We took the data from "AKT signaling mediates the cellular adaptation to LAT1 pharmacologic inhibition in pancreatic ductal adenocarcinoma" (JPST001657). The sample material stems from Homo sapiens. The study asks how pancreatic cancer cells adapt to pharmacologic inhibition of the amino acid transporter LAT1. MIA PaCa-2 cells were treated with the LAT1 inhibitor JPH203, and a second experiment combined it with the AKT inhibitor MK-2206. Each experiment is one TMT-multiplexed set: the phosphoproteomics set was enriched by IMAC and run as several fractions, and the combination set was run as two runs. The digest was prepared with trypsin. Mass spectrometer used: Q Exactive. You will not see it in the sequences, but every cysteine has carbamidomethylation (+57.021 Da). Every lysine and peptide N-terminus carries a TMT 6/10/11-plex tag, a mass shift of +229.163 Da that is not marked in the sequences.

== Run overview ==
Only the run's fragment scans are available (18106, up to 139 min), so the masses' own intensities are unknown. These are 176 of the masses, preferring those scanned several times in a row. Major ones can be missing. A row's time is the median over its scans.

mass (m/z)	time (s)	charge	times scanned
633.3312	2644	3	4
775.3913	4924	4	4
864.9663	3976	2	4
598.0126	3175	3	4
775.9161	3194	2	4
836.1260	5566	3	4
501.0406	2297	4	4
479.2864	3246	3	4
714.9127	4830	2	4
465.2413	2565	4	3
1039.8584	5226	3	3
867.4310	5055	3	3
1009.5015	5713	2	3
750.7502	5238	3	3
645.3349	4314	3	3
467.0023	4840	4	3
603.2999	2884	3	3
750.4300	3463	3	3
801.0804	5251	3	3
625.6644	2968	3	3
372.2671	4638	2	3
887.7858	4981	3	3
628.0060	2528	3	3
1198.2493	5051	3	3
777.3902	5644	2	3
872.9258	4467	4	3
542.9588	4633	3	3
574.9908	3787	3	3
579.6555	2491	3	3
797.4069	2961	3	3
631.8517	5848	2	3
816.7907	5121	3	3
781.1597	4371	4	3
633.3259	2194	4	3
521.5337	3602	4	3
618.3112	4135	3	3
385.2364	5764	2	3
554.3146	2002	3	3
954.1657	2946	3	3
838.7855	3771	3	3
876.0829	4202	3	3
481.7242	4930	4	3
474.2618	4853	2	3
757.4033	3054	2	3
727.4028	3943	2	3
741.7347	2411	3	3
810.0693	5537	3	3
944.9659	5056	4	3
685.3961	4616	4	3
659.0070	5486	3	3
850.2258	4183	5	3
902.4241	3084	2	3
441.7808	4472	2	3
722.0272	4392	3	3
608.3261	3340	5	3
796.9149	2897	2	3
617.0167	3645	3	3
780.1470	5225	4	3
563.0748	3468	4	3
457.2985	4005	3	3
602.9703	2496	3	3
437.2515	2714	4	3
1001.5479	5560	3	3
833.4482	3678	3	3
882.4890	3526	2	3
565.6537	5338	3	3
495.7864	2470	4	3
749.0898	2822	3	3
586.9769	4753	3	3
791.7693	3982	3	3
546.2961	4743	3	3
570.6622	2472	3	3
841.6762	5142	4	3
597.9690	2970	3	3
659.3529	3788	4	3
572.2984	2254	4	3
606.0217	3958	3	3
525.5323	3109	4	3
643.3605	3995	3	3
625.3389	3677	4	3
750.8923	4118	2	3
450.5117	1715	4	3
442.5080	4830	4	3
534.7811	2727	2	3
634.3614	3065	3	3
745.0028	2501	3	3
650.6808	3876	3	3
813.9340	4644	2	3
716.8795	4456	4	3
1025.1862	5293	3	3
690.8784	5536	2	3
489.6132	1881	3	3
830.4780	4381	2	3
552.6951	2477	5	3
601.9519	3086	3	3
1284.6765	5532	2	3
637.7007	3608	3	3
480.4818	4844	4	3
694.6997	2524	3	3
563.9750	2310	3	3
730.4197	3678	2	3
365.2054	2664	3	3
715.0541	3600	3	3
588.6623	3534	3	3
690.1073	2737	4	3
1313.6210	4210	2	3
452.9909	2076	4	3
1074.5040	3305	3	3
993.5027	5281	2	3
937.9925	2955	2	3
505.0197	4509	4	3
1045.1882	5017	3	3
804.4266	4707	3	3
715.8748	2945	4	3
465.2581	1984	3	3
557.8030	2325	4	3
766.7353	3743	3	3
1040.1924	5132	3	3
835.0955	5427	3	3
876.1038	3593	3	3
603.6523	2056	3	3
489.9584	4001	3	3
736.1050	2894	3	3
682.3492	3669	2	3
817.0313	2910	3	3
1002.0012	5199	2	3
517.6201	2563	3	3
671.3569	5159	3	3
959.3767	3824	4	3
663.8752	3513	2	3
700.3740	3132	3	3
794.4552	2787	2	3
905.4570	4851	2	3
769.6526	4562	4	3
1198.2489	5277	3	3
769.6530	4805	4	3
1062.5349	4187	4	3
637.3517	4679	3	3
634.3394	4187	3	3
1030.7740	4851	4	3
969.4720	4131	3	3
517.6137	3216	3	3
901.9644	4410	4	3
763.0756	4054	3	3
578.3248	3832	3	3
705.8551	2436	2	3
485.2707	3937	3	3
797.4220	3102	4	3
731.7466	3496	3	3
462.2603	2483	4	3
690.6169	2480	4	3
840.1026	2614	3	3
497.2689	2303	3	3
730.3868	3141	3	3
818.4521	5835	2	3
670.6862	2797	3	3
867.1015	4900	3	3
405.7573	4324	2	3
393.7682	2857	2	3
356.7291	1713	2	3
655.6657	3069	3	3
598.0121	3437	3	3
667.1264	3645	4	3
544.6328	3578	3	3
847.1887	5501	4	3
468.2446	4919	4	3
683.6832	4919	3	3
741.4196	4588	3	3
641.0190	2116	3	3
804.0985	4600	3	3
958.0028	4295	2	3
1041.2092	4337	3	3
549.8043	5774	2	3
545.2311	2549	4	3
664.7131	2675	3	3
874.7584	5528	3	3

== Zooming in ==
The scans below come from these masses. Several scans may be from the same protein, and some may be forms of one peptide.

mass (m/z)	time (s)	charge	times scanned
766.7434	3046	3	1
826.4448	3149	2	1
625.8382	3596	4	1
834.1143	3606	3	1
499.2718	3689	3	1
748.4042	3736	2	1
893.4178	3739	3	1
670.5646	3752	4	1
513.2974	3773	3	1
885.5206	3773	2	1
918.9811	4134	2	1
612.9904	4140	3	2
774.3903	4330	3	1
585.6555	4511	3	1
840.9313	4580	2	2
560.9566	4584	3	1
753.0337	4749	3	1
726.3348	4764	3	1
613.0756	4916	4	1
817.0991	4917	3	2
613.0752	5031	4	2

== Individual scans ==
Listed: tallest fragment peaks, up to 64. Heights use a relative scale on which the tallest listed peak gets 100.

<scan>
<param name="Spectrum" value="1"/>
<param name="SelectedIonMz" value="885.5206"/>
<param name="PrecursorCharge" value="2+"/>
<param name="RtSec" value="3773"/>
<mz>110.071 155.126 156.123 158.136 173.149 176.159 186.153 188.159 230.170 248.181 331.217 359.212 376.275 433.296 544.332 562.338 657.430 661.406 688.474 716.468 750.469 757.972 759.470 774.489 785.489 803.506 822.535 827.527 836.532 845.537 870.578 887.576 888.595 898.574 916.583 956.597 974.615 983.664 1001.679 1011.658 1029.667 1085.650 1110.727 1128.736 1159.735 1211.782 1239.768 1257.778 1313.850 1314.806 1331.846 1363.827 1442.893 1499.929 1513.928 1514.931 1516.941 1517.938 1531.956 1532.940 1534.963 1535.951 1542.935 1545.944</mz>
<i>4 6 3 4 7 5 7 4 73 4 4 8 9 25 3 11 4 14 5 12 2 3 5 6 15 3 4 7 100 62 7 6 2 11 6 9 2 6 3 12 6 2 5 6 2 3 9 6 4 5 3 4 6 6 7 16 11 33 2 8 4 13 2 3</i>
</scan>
Top candidate: EKS(+79.97)LIVEGK
Estimated confidence: 99%
Annotated peaks:
tag ion 230.170
a1 331.217
b1 359.212
y1 376.275
y2 433.296
y3-H2O 544.332
y3 562.338
y8-H3PO4^2 657.430
y4 661.406
a2 688.474
b2 716.468
y5 774.489
b3-H3PO4 785.489
p-H3PO4^2 836.532
y6 887.576
b4-H3PO4 898.574
y7-H3PO4 956.597
b5-H3PO4 1011.658
b6-H3PO4 1110.727
b7-H3PO4 1239.768
y8-H3PO4 1313.850

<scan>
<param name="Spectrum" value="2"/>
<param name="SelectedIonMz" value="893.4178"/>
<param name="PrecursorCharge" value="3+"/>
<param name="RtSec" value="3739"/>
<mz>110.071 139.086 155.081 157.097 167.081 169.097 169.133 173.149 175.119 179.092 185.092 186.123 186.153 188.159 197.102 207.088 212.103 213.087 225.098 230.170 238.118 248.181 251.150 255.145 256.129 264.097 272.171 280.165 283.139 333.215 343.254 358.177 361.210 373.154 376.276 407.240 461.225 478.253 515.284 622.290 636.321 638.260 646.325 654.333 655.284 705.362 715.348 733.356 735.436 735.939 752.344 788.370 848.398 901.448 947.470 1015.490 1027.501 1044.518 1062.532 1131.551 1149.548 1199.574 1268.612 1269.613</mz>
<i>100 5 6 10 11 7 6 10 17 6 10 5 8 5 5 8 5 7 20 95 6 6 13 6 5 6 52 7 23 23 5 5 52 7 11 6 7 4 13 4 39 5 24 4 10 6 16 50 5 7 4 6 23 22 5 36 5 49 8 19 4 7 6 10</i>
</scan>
Top candidate: MPGMSPANPSLHSPVPDASHS(+79.97)PR
Estimated confidence: 95%
Annotated peaks:
imm. H 110.071
internal PG 155.081
internal SP-CO 157.097
internal SP-H2O 167.081
internal PA 169.097
y1 175.119
internal SP 185.092
internal HS-CO 197.102
internal HS-H2O 207.088
internal NP 212.103
internal PD 213.087
internal HS 225.098
tag ion 230.170
internal SPA-H2O 238.118
internal LH 251.150
y2-NH3 255.145
internal SPA 256.129
y2 272.171
internal PAN 283.139
a1 333.215
b1 361.210
internal PGMS 373.154
y4-H3PO4 478.253
b3 515.284
y6-H3PO4 636.321
b4 646.325
a5 705.362
b5-H2O 715.348
b5 733.356
y8-H3PO4 848.398
b7 901.448
y9-H3PO4 947.470
b8 1015.490
y10-H3PO4 1044.518
y11-H3PO4 1131.551
b10 1199.574
y12-H3PO4 1268.612
y12-H3PO4 M+1 1269.613

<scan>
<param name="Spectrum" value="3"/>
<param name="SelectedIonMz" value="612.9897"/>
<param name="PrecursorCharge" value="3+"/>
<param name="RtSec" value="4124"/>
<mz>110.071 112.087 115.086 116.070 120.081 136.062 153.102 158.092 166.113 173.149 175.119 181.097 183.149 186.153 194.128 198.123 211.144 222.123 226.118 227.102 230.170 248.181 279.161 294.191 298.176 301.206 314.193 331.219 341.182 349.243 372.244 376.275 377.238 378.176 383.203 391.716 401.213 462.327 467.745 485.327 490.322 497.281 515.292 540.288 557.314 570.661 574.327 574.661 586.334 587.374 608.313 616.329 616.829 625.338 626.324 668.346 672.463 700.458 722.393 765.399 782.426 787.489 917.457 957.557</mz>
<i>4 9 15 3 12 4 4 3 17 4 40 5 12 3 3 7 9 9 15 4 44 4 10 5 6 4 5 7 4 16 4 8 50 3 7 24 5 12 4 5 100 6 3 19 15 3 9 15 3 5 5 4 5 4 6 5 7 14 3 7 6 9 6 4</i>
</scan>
Top candidate: FLPISST(+79.97)PQPERR
Estimated confidence: 70%
Also possible: FLPISS(+79.97)TPQPERR 25%
These differ only in where the modification sits.
Annotated peaks (first sequence):
imm. R-NH3 112.087
imm. F 120.081
y1-NH3 158.092
y2^2 166.113
y1 175.119
internal LP-CO 183.149
internal PQ-CO 198.123
internal LP 211.144
y3-NH3^2 222.123
internal PQ 226.118
internal PE 227.102
tag ion 230.170
y4^2 279.161
internal PIS 298.176
y2-NH3 314.193
y2 331.219
a1 349.243
b1 377.238
y6-NH3^2 383.203
y6^2 391.716
a2 462.327
b2 490.322
y4-NH3 540.288
y4 557.314
b3 587.374
internal PQPER 608.313
y11-H3PO4^2 625.338
y5-NH3 668.346
a4 672.463
b4 700.458
y6-NH3 765.399
y6 782.426
b5 787.489
b7-H3PO4 957.557

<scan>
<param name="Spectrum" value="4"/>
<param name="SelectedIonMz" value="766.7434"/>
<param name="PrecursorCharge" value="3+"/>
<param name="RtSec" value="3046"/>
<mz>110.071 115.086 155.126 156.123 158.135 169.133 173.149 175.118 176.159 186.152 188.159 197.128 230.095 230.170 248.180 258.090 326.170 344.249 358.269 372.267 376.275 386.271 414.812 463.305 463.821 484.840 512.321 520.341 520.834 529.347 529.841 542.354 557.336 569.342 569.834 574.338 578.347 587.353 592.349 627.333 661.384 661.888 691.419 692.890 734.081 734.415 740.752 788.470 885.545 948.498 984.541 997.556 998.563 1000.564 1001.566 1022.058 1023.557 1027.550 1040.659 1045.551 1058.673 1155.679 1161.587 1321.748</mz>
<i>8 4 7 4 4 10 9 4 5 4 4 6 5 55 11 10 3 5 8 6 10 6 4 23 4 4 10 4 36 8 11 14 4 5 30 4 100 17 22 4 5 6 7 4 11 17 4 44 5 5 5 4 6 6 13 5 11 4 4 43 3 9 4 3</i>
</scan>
Top candidate: RKLS(+79.97)DDPCPVESK
Estimated confidence: 99%
Annotated peaks:
internal PV-CO 169.133
internal PV 197.128
internal PC-CO 230.095
tag ion 230.170
internal PC 258.090
internal PVE 326.170
b2^2 372.267
y1 376.275
b1 386.271
y2 463.305
b5-H3PO4^2 520.834
y3-H2O 574.338
b6-H3PO4^2 578.347
y3 592.349
b6^2 627.333
y4 691.419
p-H3PO4^3 734.081
p-H3PO4^3 M+1 734.415
y5 788.470
y6 948.498
y7-H2O 1027.550
b5-H3PO4 1040.659
y7 1045.551
b6-H3PO4 1155.679

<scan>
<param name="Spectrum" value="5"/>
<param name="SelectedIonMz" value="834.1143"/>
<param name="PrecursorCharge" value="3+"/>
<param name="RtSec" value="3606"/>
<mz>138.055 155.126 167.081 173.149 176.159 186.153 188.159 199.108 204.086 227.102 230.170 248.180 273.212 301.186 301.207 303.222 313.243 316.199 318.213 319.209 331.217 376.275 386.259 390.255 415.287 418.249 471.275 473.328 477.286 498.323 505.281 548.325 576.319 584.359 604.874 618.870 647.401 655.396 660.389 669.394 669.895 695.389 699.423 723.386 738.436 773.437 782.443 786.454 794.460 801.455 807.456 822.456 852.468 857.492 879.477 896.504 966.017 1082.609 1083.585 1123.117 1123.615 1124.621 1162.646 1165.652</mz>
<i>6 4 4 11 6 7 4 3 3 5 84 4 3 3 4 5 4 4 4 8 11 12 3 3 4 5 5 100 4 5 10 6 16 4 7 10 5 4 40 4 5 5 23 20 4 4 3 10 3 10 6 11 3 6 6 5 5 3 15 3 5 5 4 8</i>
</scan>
Top candidate: TSSAFVGKT(+79.97)PEASPEPK
Estimated confidence: 99%
Annotated peaks:
internal PE-CO 199.108
internal PE 227.102
tag ion 230.170
a1 303.222
b1 331.217
y1 376.275
a2 390.255
internal GK 415.287
b2 418.249
y2 473.328
a3 477.286
b3 505.281
a4 548.325
b4 576.319
y3-H2O 584.359
b8^2 618.870
b9-H3PO4^2 660.389
a5 695.389
y4 699.423
b5 723.386
b11-H3PO4^2 773.437
y5 786.454
a6 794.460
p-H3PO4^3 801.455
b6 822.456
b13-H3PO4^2 852.468
y6 857.492
b7 879.477
y8 1083.585

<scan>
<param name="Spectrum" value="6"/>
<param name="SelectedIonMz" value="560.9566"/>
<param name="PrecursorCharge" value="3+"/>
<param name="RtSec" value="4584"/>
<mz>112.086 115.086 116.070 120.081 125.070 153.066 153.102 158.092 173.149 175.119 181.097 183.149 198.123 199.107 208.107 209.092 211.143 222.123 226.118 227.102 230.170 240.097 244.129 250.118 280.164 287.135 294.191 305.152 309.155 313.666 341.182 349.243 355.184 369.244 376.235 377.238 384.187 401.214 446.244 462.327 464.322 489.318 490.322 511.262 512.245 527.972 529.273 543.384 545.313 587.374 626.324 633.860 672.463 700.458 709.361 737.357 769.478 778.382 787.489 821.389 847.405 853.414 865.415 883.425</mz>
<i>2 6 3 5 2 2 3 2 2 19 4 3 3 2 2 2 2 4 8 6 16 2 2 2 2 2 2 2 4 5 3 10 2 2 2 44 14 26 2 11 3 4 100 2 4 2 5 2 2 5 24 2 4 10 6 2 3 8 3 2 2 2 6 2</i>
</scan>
Top candidate: FLPISST(+79.97)PQPER
Estimated confidence: 95%
Annotated peaks:
imm. R-NH3 112.086
imm. F 120.081
y1-NH3 158.092
y1 175.119
internal LP-CO 183.149
internal PQ-CO 198.123
internal PE-CO 199.107
internal PE-H2O 209.092
internal LP 211.143
internal PQ 226.118
internal PE 227.102
tag ion 230.170
y2-NH3 287.135
y5-NH3^2 305.152
y5^2 313.666
a1 349.243
y6-H3PO4^2 355.184
b1 377.238
y3-NH3 384.187
y3 401.214
a2 462.327
b2 490.322
y4-H2O 511.262
y4-NH3 512.245
y4 529.273
b3 587.374
y5 626.324
a4 672.463
b4 700.458
y6-H3PO4 709.361
b5-H2O 769.478
b5 787.489
y8-H3PO4 883.425

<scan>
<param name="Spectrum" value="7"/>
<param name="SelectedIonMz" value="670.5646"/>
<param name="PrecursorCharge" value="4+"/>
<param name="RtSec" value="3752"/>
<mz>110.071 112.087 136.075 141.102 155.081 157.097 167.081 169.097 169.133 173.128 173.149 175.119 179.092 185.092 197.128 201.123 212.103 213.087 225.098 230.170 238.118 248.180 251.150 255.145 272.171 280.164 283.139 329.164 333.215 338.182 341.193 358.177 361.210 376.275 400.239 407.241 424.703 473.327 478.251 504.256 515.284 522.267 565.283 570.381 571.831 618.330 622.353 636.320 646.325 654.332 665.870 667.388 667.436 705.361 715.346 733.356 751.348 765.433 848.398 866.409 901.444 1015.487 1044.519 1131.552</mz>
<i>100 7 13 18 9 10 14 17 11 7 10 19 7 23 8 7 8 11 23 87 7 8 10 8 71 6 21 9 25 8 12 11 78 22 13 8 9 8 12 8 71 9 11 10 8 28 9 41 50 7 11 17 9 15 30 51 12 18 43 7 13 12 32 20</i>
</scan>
Top candidate: MPGMSPANPSLHSPVPDASHS(+79.97)PR isolated at M+1
Estimated confidence: 98%
Annotated peaks:
imm. H 110.071
imm. R-NH3 112.087
internal PA-CO 141.102
internal PG 155.081
internal SP-CO 157.097
internal SP-H2O 167.081
internal PA 169.097
internal PV-CO 169.133
internal SL-CO 173.128
y1 175.119
internal SP 185.092
internal PV 197.128
internal SL 201.123
internal NP 212.103
internal PD 213.087
internal HS 225.098
tag ion 230.170
internal LH 251.150
y2-NH3 255.145
y2 272.171
internal PAN 283.139
a1 333.215
internal SLH 338.182
y3-H3PO4 341.193
b1 361.210
y8-H3PO4^2 424.703
y4-H3PO4 478.251
b3 515.284
internal PSLHS 522.267
y5-H3PO4 565.283
a4 618.330
y6-H3PO4 636.320
b4 646.325
a5 705.361
b5-H2O 715.346
b5 733.356
y7-H3PO4 751.348
y8-H3PO4 848.398
b7 901.444
b8 1015.487
y10-H3PO4 1044.519
y11-H3PO4 1131.552

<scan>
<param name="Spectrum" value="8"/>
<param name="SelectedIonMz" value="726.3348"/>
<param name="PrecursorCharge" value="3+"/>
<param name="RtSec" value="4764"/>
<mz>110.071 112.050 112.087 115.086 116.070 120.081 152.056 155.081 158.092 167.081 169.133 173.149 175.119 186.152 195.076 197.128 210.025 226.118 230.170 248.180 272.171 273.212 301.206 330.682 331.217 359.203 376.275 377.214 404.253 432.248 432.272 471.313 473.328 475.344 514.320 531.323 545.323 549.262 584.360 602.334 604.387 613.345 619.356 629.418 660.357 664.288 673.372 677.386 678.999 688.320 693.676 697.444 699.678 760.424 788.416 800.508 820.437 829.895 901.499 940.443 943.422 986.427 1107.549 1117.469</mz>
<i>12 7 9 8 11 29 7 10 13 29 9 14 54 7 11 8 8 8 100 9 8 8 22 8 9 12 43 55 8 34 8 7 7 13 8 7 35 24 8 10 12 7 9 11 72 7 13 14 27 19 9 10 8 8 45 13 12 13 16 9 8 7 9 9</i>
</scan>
Top candidate: AMLDQLMGTS(+79.97)RDGDTTR
Estimated confidence: 60%
Also possible: AMLDQLMGT(+79.97)SRDGDTTR 40%
These differ only in where the modification sits.
Annotated peaks (first sequence):
imm. R-NH3 112.087
y1-NH3 158.092
y1 175.119
tag ion 230.170
a1 273.212
b1 301.206
y3-H2O 359.203
y3 377.214
a2 404.253
b2 432.248
y5 549.262
b4 660.357
y6 664.288
p-H3PO4^3 693.676
a5 760.424
b5 788.416
b6 901.499

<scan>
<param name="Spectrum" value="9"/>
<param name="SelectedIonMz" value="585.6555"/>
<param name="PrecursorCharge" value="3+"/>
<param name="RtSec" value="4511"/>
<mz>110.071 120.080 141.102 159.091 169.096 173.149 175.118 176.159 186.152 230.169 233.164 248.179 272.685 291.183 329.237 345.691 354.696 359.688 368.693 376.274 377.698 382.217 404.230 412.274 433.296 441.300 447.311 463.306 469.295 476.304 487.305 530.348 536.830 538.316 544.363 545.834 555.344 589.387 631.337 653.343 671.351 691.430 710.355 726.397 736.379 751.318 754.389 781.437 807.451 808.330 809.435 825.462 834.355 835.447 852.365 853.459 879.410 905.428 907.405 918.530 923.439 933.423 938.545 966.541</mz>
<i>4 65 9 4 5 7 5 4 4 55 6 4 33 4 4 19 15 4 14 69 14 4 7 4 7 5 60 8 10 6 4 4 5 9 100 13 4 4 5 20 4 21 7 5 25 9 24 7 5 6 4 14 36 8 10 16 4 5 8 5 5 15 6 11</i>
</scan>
Top candidate: none found

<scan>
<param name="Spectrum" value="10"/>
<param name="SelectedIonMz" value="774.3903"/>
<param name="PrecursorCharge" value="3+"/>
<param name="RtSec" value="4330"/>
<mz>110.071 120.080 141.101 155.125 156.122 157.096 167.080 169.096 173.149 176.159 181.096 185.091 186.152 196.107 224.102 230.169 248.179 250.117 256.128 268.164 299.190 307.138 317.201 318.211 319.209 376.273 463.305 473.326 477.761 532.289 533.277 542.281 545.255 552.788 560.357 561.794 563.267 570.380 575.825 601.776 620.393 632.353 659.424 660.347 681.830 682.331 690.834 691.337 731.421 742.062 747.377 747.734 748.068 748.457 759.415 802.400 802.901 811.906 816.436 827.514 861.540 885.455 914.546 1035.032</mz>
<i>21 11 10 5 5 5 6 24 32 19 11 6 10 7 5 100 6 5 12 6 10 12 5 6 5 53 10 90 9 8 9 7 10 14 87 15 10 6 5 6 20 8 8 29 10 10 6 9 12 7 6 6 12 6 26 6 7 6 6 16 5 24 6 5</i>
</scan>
Top candidate: SMDKS(+79.97)DEELQFPK
Estimated confidence: 75%
Also possible: S(+79.97)MDKSDEELQFPK 10%
These differ only in where the modification sits.
Annotated peaks (first sequence):
imm. F 120.080
tag ion 230.169
b1 317.201
y1 376.273
y2 473.326
b3-H2O 545.255
b6-H3PO4^2 552.788
b3 563.267
b6^2 601.776
y3 620.393
b8-H3PO4^2 681.830
b8-H3PO4^2 M+1 682.331
y4-NH3 731.421
y4 748.457
b10-H3PO4^2 802.400
b10-H3PO4^2 M+1 802.901
y5 861.540

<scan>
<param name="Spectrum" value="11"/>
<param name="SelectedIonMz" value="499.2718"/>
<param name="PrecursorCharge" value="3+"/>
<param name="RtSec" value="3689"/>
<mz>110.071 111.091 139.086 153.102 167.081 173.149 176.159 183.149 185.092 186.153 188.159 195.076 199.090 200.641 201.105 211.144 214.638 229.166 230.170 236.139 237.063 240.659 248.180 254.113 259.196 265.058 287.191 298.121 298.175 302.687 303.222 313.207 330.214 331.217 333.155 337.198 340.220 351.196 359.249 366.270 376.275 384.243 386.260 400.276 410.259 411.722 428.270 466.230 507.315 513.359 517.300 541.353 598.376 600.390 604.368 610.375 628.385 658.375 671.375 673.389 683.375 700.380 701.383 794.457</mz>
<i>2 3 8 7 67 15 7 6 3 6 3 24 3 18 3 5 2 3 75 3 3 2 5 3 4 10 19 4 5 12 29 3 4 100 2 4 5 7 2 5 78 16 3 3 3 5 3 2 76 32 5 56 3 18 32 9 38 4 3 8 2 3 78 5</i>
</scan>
Top candidate: TPLSPS(+79.97)PMK
Estimated confidence: 99%
Annotated peaks:
internal SP-H2O 167.081
internal PL-CO 183.149
internal SP 185.092
internal PL 211.144
tag ion 230.170
internal PS(+79.97)-CO 237.063
internal PS(+79.97) 265.058
internal PLS 298.175
y3^2 302.687
a1 303.222
b1 331.217
y4-H3PO4^2 337.198
y1-NH3 359.249
y1 376.275
a2 400.276
b2-H2O 410.259
b2 428.270
y2 507.315
a3 513.359
b3 541.353
a4 600.390
y3 604.368
b4-H2O 610.375
b4 628.385
y4-H3PO4 673.389
b6-H3PO4 794.457

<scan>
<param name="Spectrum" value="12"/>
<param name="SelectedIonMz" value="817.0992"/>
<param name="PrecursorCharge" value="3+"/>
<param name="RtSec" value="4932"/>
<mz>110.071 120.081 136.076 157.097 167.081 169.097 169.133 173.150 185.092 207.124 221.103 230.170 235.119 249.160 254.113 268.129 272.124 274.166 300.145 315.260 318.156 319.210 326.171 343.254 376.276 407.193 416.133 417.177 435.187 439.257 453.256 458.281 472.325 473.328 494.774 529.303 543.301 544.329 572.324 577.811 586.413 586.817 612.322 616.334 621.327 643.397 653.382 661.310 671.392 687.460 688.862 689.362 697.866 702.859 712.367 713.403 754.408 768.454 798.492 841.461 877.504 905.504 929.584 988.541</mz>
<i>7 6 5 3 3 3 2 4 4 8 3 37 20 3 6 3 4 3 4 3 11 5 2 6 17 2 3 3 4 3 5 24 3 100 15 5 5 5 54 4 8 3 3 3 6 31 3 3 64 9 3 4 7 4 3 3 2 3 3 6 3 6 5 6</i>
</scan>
Top candidate: LDNVPHT(+79.97)PSSYIETLPK
Estimated confidence: 99%
Annotated peaks:
imm. H 110.071
imm. Y 136.076
internal PS-CO 157.097
internal PS-H2O 167.081
internal PS 185.092
internal PH-CO 207.124
tag ion 230.170
internal PH 235.119
internal PSS-H2O 254.113
internal PSS 272.124
a1 315.260
b1 343.254
y1 376.276
internal PHT(+79.97) 416.133
internal PSSY 435.187
b6^2 453.256
b2 458.281
y2 473.328
b7-H3PO4^2 494.774
b8-H3PO4^2 543.301
a3 544.329
b3 572.324
y3 586.413
b9-H3PO4^2 586.817
a4 643.397
b4-H2O 653.382
b4 671.392
y4 687.460
y5-H2O 798.492
a6 877.504
b6 905.504
y6 929.584
b7-H3PO4 988.541

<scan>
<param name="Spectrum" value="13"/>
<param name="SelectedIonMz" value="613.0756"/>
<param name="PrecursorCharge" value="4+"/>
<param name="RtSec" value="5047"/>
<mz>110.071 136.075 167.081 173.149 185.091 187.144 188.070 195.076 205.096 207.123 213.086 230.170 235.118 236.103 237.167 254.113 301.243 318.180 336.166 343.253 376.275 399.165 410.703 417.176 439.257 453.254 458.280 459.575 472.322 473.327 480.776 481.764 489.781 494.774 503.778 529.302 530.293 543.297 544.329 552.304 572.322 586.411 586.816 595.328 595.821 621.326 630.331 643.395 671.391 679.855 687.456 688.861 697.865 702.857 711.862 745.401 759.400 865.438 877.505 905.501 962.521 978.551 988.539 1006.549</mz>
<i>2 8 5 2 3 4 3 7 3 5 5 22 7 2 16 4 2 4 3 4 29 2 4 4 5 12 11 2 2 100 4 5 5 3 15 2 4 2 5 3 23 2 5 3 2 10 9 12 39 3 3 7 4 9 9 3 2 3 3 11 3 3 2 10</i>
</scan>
Same neutral mass as scan 12, at another charge, but 2 min later. A modification may sit on another residue here, which would move the fragments between the two sites. Recurring here: that scan's b3, b4, b6, b6^2, y1, y2, y3 and y4.
Top candidate: LDNVPHTPS(+79.97)SYIETLPK
Estimated confidence: 85%
Also possible: LDNVPHTPSS(+79.97)YIETLPK 5%
These differ only in where the modification sits.
Annotated peaks (first sequence):
imm. H 110.071
imm. Y 136.075
internal PH-CO 207.123
tag ion 230.170
internal PH 235.118
y2^2 237.167
internal PHT 336.166
b1 343.253
y1 376.275
b6^2 453.254
b2 458.280
y2 473.327
b7-H2O^2 494.774
b7^2 503.778
b8-H2O^2 543.297
a3 544.329
b8^2 552.304
b3 572.322
y3 586.411
b9-H3PO4^2 586.816
b10-H3PO4^2 630.331
a4 643.395
b4 671.391
y4 687.456
b11-H3PO4^2 711.862
a6 877.505
b6 905.501
a7 978.551
b7-H2O 988.539
b7 1006.549

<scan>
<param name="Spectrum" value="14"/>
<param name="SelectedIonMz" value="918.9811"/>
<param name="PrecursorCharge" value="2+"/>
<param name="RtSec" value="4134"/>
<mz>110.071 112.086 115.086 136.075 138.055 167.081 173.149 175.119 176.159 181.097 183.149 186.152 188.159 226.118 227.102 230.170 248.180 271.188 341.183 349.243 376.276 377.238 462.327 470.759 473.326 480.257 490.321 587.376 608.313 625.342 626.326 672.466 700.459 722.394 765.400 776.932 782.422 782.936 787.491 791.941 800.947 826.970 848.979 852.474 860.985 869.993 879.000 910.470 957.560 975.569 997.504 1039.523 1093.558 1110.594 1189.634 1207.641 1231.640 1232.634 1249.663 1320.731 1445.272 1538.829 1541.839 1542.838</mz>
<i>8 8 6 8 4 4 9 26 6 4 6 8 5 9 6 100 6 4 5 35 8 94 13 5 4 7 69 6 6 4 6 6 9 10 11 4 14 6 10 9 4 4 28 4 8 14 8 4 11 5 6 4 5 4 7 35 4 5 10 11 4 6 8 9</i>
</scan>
Compared with scan 6, the neutral mass is about 156.10 Da heavier. The peaks in common include scan 6's b1, b2, b3, b4, b5 and y1. Shifted by that mass: scan 6's y5 to 782.422 (y6 here).
Top candidate: FLPISST(+79.97)PQPERR
Estimated confidence: 80%
Also possible: FLPISS(+79.97)TPQPERR 15%
These differ only in where the modification sits.
Annotated peaks (first sequence):
imm. R-NH3 112.086
y1 175.119
internal PQ 226.118
internal PE 227.102
tag ion 230.170
a1 349.243
b1 377.238
a2 462.327
b2 490.321
b3 587.376
internal PQPER 608.313
y11-H3PO4^2 625.342
a4 672.466
b4 700.459
y6-NH3 765.400
y6 782.422
b12-H3PO4^2 782.936
b5 787.491
p-H3PO4^2 869.993
p-NH3^2 910.470
b7-H3PO4 957.560
y9-H3PO4 1039.523
y11-H3PO4 1249.663

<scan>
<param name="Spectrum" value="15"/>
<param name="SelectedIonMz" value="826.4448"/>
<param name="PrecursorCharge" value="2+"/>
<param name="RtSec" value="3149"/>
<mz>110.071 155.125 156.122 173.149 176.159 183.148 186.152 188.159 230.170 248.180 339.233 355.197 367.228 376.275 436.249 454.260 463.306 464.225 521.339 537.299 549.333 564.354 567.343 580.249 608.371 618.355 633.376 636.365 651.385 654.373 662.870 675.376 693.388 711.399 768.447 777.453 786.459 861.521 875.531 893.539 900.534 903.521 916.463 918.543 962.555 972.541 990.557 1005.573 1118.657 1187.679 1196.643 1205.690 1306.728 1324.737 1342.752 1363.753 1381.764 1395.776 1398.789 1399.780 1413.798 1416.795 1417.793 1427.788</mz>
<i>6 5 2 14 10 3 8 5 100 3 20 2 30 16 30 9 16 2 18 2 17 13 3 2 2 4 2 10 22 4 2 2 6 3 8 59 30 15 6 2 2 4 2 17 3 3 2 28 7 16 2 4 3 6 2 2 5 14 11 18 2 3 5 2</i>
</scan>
Top candidate: HS(+79.97)ISGPISTSK
Estimated confidence: 55%
Also possible: HSIS(+79.97)GPISTSK 45%
These differ only in where the modification sits.
Annotated peaks (first sequence):
imm. H 110.071
tag ion 230.170
a1 339.233
internal ISGP 355.197
b1 367.228
y1 376.275
b2-H3PO4 436.249
y2 463.306
b3-H3PO4 549.333
y3 564.354
y4-H2O 633.376
b4-H3PO4 636.365
y4 651.385
b5-H3PO4 693.388
p-H3PO4^2 777.453
y6 861.521
y7-H2O 900.534
b7-H3PO4 903.521
y7 918.543
b8-H3PO4 990.557
y8 1005.573
y9 1118.657
y10-H3PO4 1187.679

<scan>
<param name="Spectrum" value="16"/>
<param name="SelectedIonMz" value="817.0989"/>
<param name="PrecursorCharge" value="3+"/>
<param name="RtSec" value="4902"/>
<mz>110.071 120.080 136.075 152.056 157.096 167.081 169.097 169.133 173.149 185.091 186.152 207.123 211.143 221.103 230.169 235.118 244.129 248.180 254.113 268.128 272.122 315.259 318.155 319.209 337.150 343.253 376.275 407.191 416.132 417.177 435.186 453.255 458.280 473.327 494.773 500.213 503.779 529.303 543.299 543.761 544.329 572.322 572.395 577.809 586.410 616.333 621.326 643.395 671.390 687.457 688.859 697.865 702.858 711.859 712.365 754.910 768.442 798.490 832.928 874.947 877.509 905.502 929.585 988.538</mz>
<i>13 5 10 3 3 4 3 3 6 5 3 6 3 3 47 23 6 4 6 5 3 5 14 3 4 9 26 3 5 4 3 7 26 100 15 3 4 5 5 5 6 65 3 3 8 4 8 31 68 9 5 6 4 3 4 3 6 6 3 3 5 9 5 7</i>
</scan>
The same precursor as scan 12. Shared peaks include that scan's b4, b6, b6^2, y1, y2, y3, y4 and y6.
Top candidate: LDNVPHT(+79.97)PSSYIETLPK
Estimated confidence: 99%
Annotated peaks:
imm. H 110.071
imm. Y 136.075
internal PS-CO 157.096
internal PS-H2O 167.081
internal PS 185.091
internal PH-CO 207.123
internal LP 211.143
tag ion 230.169
internal PH 235.118
internal PSS-H2O 254.113
internal PSS 272.122
a1 315.259
b1 343.253
y1 376.275
internal PHT(+79.97) 416.132
internal PSSY 435.186
b6^2 453.255
b2 458.280
y2 473.327
b7-H3PO4^2 494.773
b8-H3PO4^2 543.299
b7^2 543.761
a3 544.329
b3 572.322
y3 586.410
a4 643.395
b4 671.390
y4 687.457
b11-H3PO4^2 711.859
b11-H3PO4^2 M+1 712.365
b5 768.442
y5-H2O 798.490
b13-H3PO4^2 832.928
a6 877.509
b6 905.502
y6 929.585
b7-H3PO4 988.538

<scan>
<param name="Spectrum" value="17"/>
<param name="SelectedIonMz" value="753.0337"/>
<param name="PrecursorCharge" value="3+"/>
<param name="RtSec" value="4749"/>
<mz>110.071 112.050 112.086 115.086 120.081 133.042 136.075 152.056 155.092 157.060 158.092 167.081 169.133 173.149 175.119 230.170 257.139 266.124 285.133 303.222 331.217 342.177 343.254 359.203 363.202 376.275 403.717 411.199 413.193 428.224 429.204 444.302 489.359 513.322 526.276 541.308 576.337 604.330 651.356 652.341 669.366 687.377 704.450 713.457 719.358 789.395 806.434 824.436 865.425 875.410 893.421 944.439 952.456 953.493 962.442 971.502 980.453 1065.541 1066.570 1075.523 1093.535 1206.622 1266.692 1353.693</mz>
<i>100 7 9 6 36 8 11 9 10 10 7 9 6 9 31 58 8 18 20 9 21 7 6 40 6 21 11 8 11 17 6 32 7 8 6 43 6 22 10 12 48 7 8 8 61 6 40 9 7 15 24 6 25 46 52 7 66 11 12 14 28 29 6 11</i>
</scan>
Top candidate: TLCDSSSLLFHQIS(+79.97)PSR
Estimated confidence: 99%
Annotated peaks:
imm. H 110.071
imm. R-NH3 112.086
imm. F 120.081
imm. C(cam) 133.042
y1-NH3 158.092
y1 175.119
tag ion 230.170
internal FH-CO 257.139
internal HQ 266.124
internal FH 285.133
a1 303.222
b1 331.217
y3-NH3 342.177
y3 359.203
y7-H3PO4^2 403.717
internal FHQ 413.193
y4-H3PO4 428.224
b2 444.302
internal LFHQ 526.276
y5-H3PO4 541.308
a3 576.337
b3 604.330
y6-H3PO4 669.366
b4 719.358
a6 865.425
b6-H2O 875.410
b6 893.421
a7 952.456
y8-H3PO4 953.493
b7-H2O 962.442
b7 980.453
a8 1065.541
y9-H3PO4 1066.570
b8-H2O 1075.523
b8 1093.535
b9 1206.622
y11-H3PO4 1266.692
b10 1353.693

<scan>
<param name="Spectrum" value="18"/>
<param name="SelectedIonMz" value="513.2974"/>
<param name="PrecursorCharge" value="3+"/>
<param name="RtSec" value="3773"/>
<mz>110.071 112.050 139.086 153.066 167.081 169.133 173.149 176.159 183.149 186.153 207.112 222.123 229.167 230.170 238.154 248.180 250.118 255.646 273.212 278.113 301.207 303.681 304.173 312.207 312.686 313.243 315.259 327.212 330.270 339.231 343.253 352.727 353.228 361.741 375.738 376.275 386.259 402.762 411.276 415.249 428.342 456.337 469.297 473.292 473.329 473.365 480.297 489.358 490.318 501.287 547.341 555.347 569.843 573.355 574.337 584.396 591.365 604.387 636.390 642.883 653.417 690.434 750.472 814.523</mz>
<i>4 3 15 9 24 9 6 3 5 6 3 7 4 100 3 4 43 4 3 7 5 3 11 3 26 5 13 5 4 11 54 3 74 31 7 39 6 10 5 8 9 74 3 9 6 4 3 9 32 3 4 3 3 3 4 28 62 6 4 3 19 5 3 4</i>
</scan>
Top candidate: LIQS(+79.97)PVTNK
Estimated confidence: 99%
Annotated peaks:
tag ion 230.170
a1 315.259
b1 343.253
y1 376.275
a2 428.342
b2 456.337
y2-NH3 473.292
y2 490.318
y3-H2O 573.355
y3-NH3 574.337
b3 584.396
y3 591.365
b4-H3PO4 653.417
y4 690.434
b5-H3PO4 750.472

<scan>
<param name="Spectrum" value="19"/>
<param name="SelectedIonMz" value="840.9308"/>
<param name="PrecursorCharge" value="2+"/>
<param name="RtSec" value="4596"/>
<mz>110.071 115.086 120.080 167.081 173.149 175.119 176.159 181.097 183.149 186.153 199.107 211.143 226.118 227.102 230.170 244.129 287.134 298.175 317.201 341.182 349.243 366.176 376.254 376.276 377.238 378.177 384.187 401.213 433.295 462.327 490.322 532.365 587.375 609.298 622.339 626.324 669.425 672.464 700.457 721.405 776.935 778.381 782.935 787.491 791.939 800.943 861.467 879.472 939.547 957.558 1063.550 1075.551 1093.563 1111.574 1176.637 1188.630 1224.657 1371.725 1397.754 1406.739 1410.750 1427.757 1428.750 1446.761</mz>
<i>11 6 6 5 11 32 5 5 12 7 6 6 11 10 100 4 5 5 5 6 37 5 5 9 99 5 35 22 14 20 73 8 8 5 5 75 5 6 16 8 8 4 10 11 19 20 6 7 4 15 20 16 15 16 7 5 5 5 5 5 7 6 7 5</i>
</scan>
Same neutral mass as scan 6, at another charge and at about the same time. Recurring here: that scan's b1, b2, b3, b4, b5, y1, y3 and y5.
Top candidate: FLPISST(+79.97)PQPER
Estimated confidence: 75%
Also possible: FLPISS(+79.97)TPQPER 25%
These differ only in where the modification sits.
Annotated peaks (first sequence):
imm. F 120.080
y1 175.119
internal LP-CO 183.149
internal PE-CO 199.107
internal LP 211.143
internal PQ 226.118
internal PE 227.102
tag ion 230.170
y2-NH3 287.134
internal PIS 298.175
a1 349.243
b1 377.238
y3-NH3 384.187
y3 401.213
a2 462.327
b2 490.322
b3 587.375
y5-NH3 609.298
y5 626.324
a4 672.464
b4 700.457
b5 787.491
p-H3PO4^2 791.939
b7-H3PO4 957.558
y10-H3PO4 1093.563

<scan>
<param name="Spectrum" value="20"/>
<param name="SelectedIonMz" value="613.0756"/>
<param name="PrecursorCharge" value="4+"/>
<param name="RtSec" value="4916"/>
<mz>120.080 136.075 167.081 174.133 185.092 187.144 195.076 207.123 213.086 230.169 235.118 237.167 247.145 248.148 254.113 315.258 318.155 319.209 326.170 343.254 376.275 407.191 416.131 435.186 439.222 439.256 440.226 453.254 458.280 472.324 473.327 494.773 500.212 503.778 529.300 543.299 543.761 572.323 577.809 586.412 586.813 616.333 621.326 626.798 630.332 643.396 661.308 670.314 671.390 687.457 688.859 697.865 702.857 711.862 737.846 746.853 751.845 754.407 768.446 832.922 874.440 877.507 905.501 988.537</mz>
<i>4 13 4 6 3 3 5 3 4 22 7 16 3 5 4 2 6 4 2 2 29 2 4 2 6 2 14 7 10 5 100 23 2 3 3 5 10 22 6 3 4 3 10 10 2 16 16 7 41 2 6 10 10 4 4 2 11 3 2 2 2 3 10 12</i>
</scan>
The same precursor as scan 13, but 2 min earlier. A modification may sit on another residue here, which would move the fragments between the two sites. Shared peaks include that scan's b4, b6, b6^2, y1, y2, y2^2, y3 and y4.
Top candidate: LDNVPHT(+79.97)PSSYIETLPK
Estimated confidence: 99%
Annotated peaks:
imm. Y 136.075
internal PS-H2O 167.081
internal PS 185.092
internal PH-CO 207.123
tag ion 230.169
internal PH 235.118
y2^2 237.167
a1 315.258
b1 343.254
y1 376.275
internal PHT(+79.97) 416.131
internal PSSY 435.186
b6^2 453.254
b2 458.280
y2 473.327
b7-H3PO4^2 494.773
b8-H3PO4^2 543.299
b7^2 543.761
b3 572.323
y3 586.412
b9-H3PO4^2 586.813
b9-H2O^2 626.798
b10-H3PO4^2 630.332
a4 643.396
b10-H2O^2 670.314
b4 671.390
y4 687.457
b11-H3PO4^2 711.862
b11-H2O^2 751.845
b5 768.446
b13-H3PO4^2 832.922
a6 877.507
b6 905.501
b7-H3PO4 988.537

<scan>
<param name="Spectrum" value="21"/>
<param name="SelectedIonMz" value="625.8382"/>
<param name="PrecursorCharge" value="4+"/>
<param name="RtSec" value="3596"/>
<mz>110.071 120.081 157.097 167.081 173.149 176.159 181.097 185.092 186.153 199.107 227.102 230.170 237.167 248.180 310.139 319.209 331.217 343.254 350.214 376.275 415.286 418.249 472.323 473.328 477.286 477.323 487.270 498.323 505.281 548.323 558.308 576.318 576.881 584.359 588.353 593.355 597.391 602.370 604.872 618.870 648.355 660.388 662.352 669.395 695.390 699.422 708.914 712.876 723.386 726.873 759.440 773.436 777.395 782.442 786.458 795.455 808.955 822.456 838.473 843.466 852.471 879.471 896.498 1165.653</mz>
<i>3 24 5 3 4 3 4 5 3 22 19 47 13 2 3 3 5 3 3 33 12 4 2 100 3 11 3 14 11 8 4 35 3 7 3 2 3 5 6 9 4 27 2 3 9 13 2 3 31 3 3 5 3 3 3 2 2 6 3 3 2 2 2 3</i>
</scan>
Same neutral mass as scan 5, in a different charge state and at about the same time. Shared peaks include that scan's b5, b6, b7, b8^2, y1, y2, y4 and y5.
Top candidate: TSSAFVGKT(+79.97)PEASPEPK
Estimated confidence: 99%
Annotated peaks:
imm. F 120.081
internal VG 157.097
internal SP-H2O 167.081
internal SP 185.092
internal PE-CO 199.107
internal PE 227.102
tag ion 230.170
y2^2 237.167
b1 331.217
y4^2 350.214
y1 376.275
internal GK 415.286
b2 418.249
y2 473.328
a3 477.286
b3-H2O 487.270
b3 505.281
a4 548.323
b4-H2O 558.308
b4 576.318
y3-H2O 584.359
y3 602.370
b8^2 618.870
b9-H3PO4^2 660.388
a5 695.390
y4 699.422
b10-H3PO4^2 708.914
b5 723.386
b11-H3PO4^2 773.436
y5 786.458
b12-H3PO4^2 808.955
b6 822.456
b13-H3PO4^2 852.471
b7 879.471

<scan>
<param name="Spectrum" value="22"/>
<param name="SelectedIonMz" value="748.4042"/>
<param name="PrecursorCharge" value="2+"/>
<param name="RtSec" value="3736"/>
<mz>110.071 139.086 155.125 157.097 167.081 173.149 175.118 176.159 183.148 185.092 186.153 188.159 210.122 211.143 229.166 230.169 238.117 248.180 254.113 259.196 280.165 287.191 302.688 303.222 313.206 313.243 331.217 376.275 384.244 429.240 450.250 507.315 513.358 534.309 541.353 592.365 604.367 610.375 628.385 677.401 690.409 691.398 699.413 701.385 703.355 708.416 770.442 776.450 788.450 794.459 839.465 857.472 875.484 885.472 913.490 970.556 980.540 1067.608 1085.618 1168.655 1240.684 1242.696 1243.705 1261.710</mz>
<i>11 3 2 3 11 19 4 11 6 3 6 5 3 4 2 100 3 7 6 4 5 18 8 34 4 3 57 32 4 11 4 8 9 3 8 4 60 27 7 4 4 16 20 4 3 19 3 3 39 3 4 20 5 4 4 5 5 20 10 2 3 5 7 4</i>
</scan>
Same neutral mass as scan 11, at another charge. A modification may sit on another residue here, which would move the fragments between the two sites. Shared peaks include scan 11's b1, b3, y1, y2 and y3.
Top candidate: TPLS(+79.97)PSPMK
Estimated confidence: 99%
Annotated peaks:
internal PS-CO 157.097
internal PS-H2O 167.081
internal PL-CO 183.148
internal PS 185.092
internal PL 211.143
tag ion 230.169
a1 303.222
b1 331.217
y1 376.275
y6-H3PO4^2 429.240
y2 507.315
a3 513.358
y8-H3PO4^2 534.309
b3 541.353
y3 604.367
b4-H3PO4 610.375
y4 691.398
p-H3PO4^2 699.413
y5-H2O 770.442
y5 788.450
b6-H3PO4 794.459
y6-H3PO4 857.472
y7-H3PO4 970.556
y8-H3PO4 1067.608

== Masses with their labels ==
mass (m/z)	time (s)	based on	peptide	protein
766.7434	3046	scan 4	RKLS(+79.97)DDPCPVESK	MED14
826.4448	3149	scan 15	HS(+79.97)ISGPISTSK (site uncertain)	SPECC1L
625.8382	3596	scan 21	TSSAFVGKT(+79.97)PEASPEPK	PSMD1
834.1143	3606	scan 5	TSSAFVGKT(+79.97)PEASPEPK	PSMD1
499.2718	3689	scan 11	TPLSPS(+79.97)PMK	SPECC1L
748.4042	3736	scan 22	TPLS(+79.97)PSPMK	SPECC1L
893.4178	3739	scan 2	MPGMSPANPSLHSPVPDASHS(+79.97)PR	MED14
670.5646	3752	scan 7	MPGMSPANPSLHSPVPDASHS(+79.97)PR isolated at M+1	MED14
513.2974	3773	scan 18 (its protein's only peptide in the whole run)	LIQS(+79.97)PVTNK	PIGW (rests on one peptide)
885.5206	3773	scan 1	EKS(+79.97)LIVEGK	DEK
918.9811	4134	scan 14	FLPISST(+79.97)PQPERR (site uncertain)	SPIRE1
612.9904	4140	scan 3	FLPISST(+79.97)PQPERR (site uncertain)	SPIRE1
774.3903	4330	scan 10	SMDKS(+79.97)DEELQFPK (site uncertain)	SPIRE1
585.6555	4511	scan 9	unknown	-
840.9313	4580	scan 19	FLPISST(+79.97)PQPER (site uncertain)	SPIRE1
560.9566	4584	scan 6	FLPISST(+79.97)PQPER	SPIRE1
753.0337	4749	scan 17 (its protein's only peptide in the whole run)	TLCDSSSLLFHQIS(+79.97)PSR	ZNF33A (rests on one peptide)
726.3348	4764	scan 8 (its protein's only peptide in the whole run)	AMLDQLMGTS(+79.97)RDGDTTR (site uncertain)	LUC7L2 (rests on one peptide)
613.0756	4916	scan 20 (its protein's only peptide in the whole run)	LDNVPHT(+79.97)PSSYIETLPK	NAP1L4 (rests on one peptide)
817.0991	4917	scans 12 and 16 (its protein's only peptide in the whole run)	LDNVPHT(+79.97)PSSYIETLPK	NAP1L4 (rests on one peptide)
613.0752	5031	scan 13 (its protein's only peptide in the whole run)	LDNVPHTPS(+79.97)SYIETLPK (site uncertain)	NAP1L4 (rests on one peptide)

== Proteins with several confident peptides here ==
- Scans 2, 4 and 7: 2 peptides of Mediator of RNA polymerase II transcription subunit 14 (MED14, O60244). These scans cover residues 614-626 and 1124-1146 of its 1454 residues.
- Scans 3, 6, 10, 14 and 19: 3 peptides of Protein spire homolog 1 (SPIRE1, Q08AE8). These scans cover residues 503-515 and 678-690 of its 756 residues.
- Scans 11, 15 and 22: 2 peptides of Cytospin-A (SPECC1L, Q69YQ0). These scans cover residues 865-873 and 886-896 of its 1117 residues.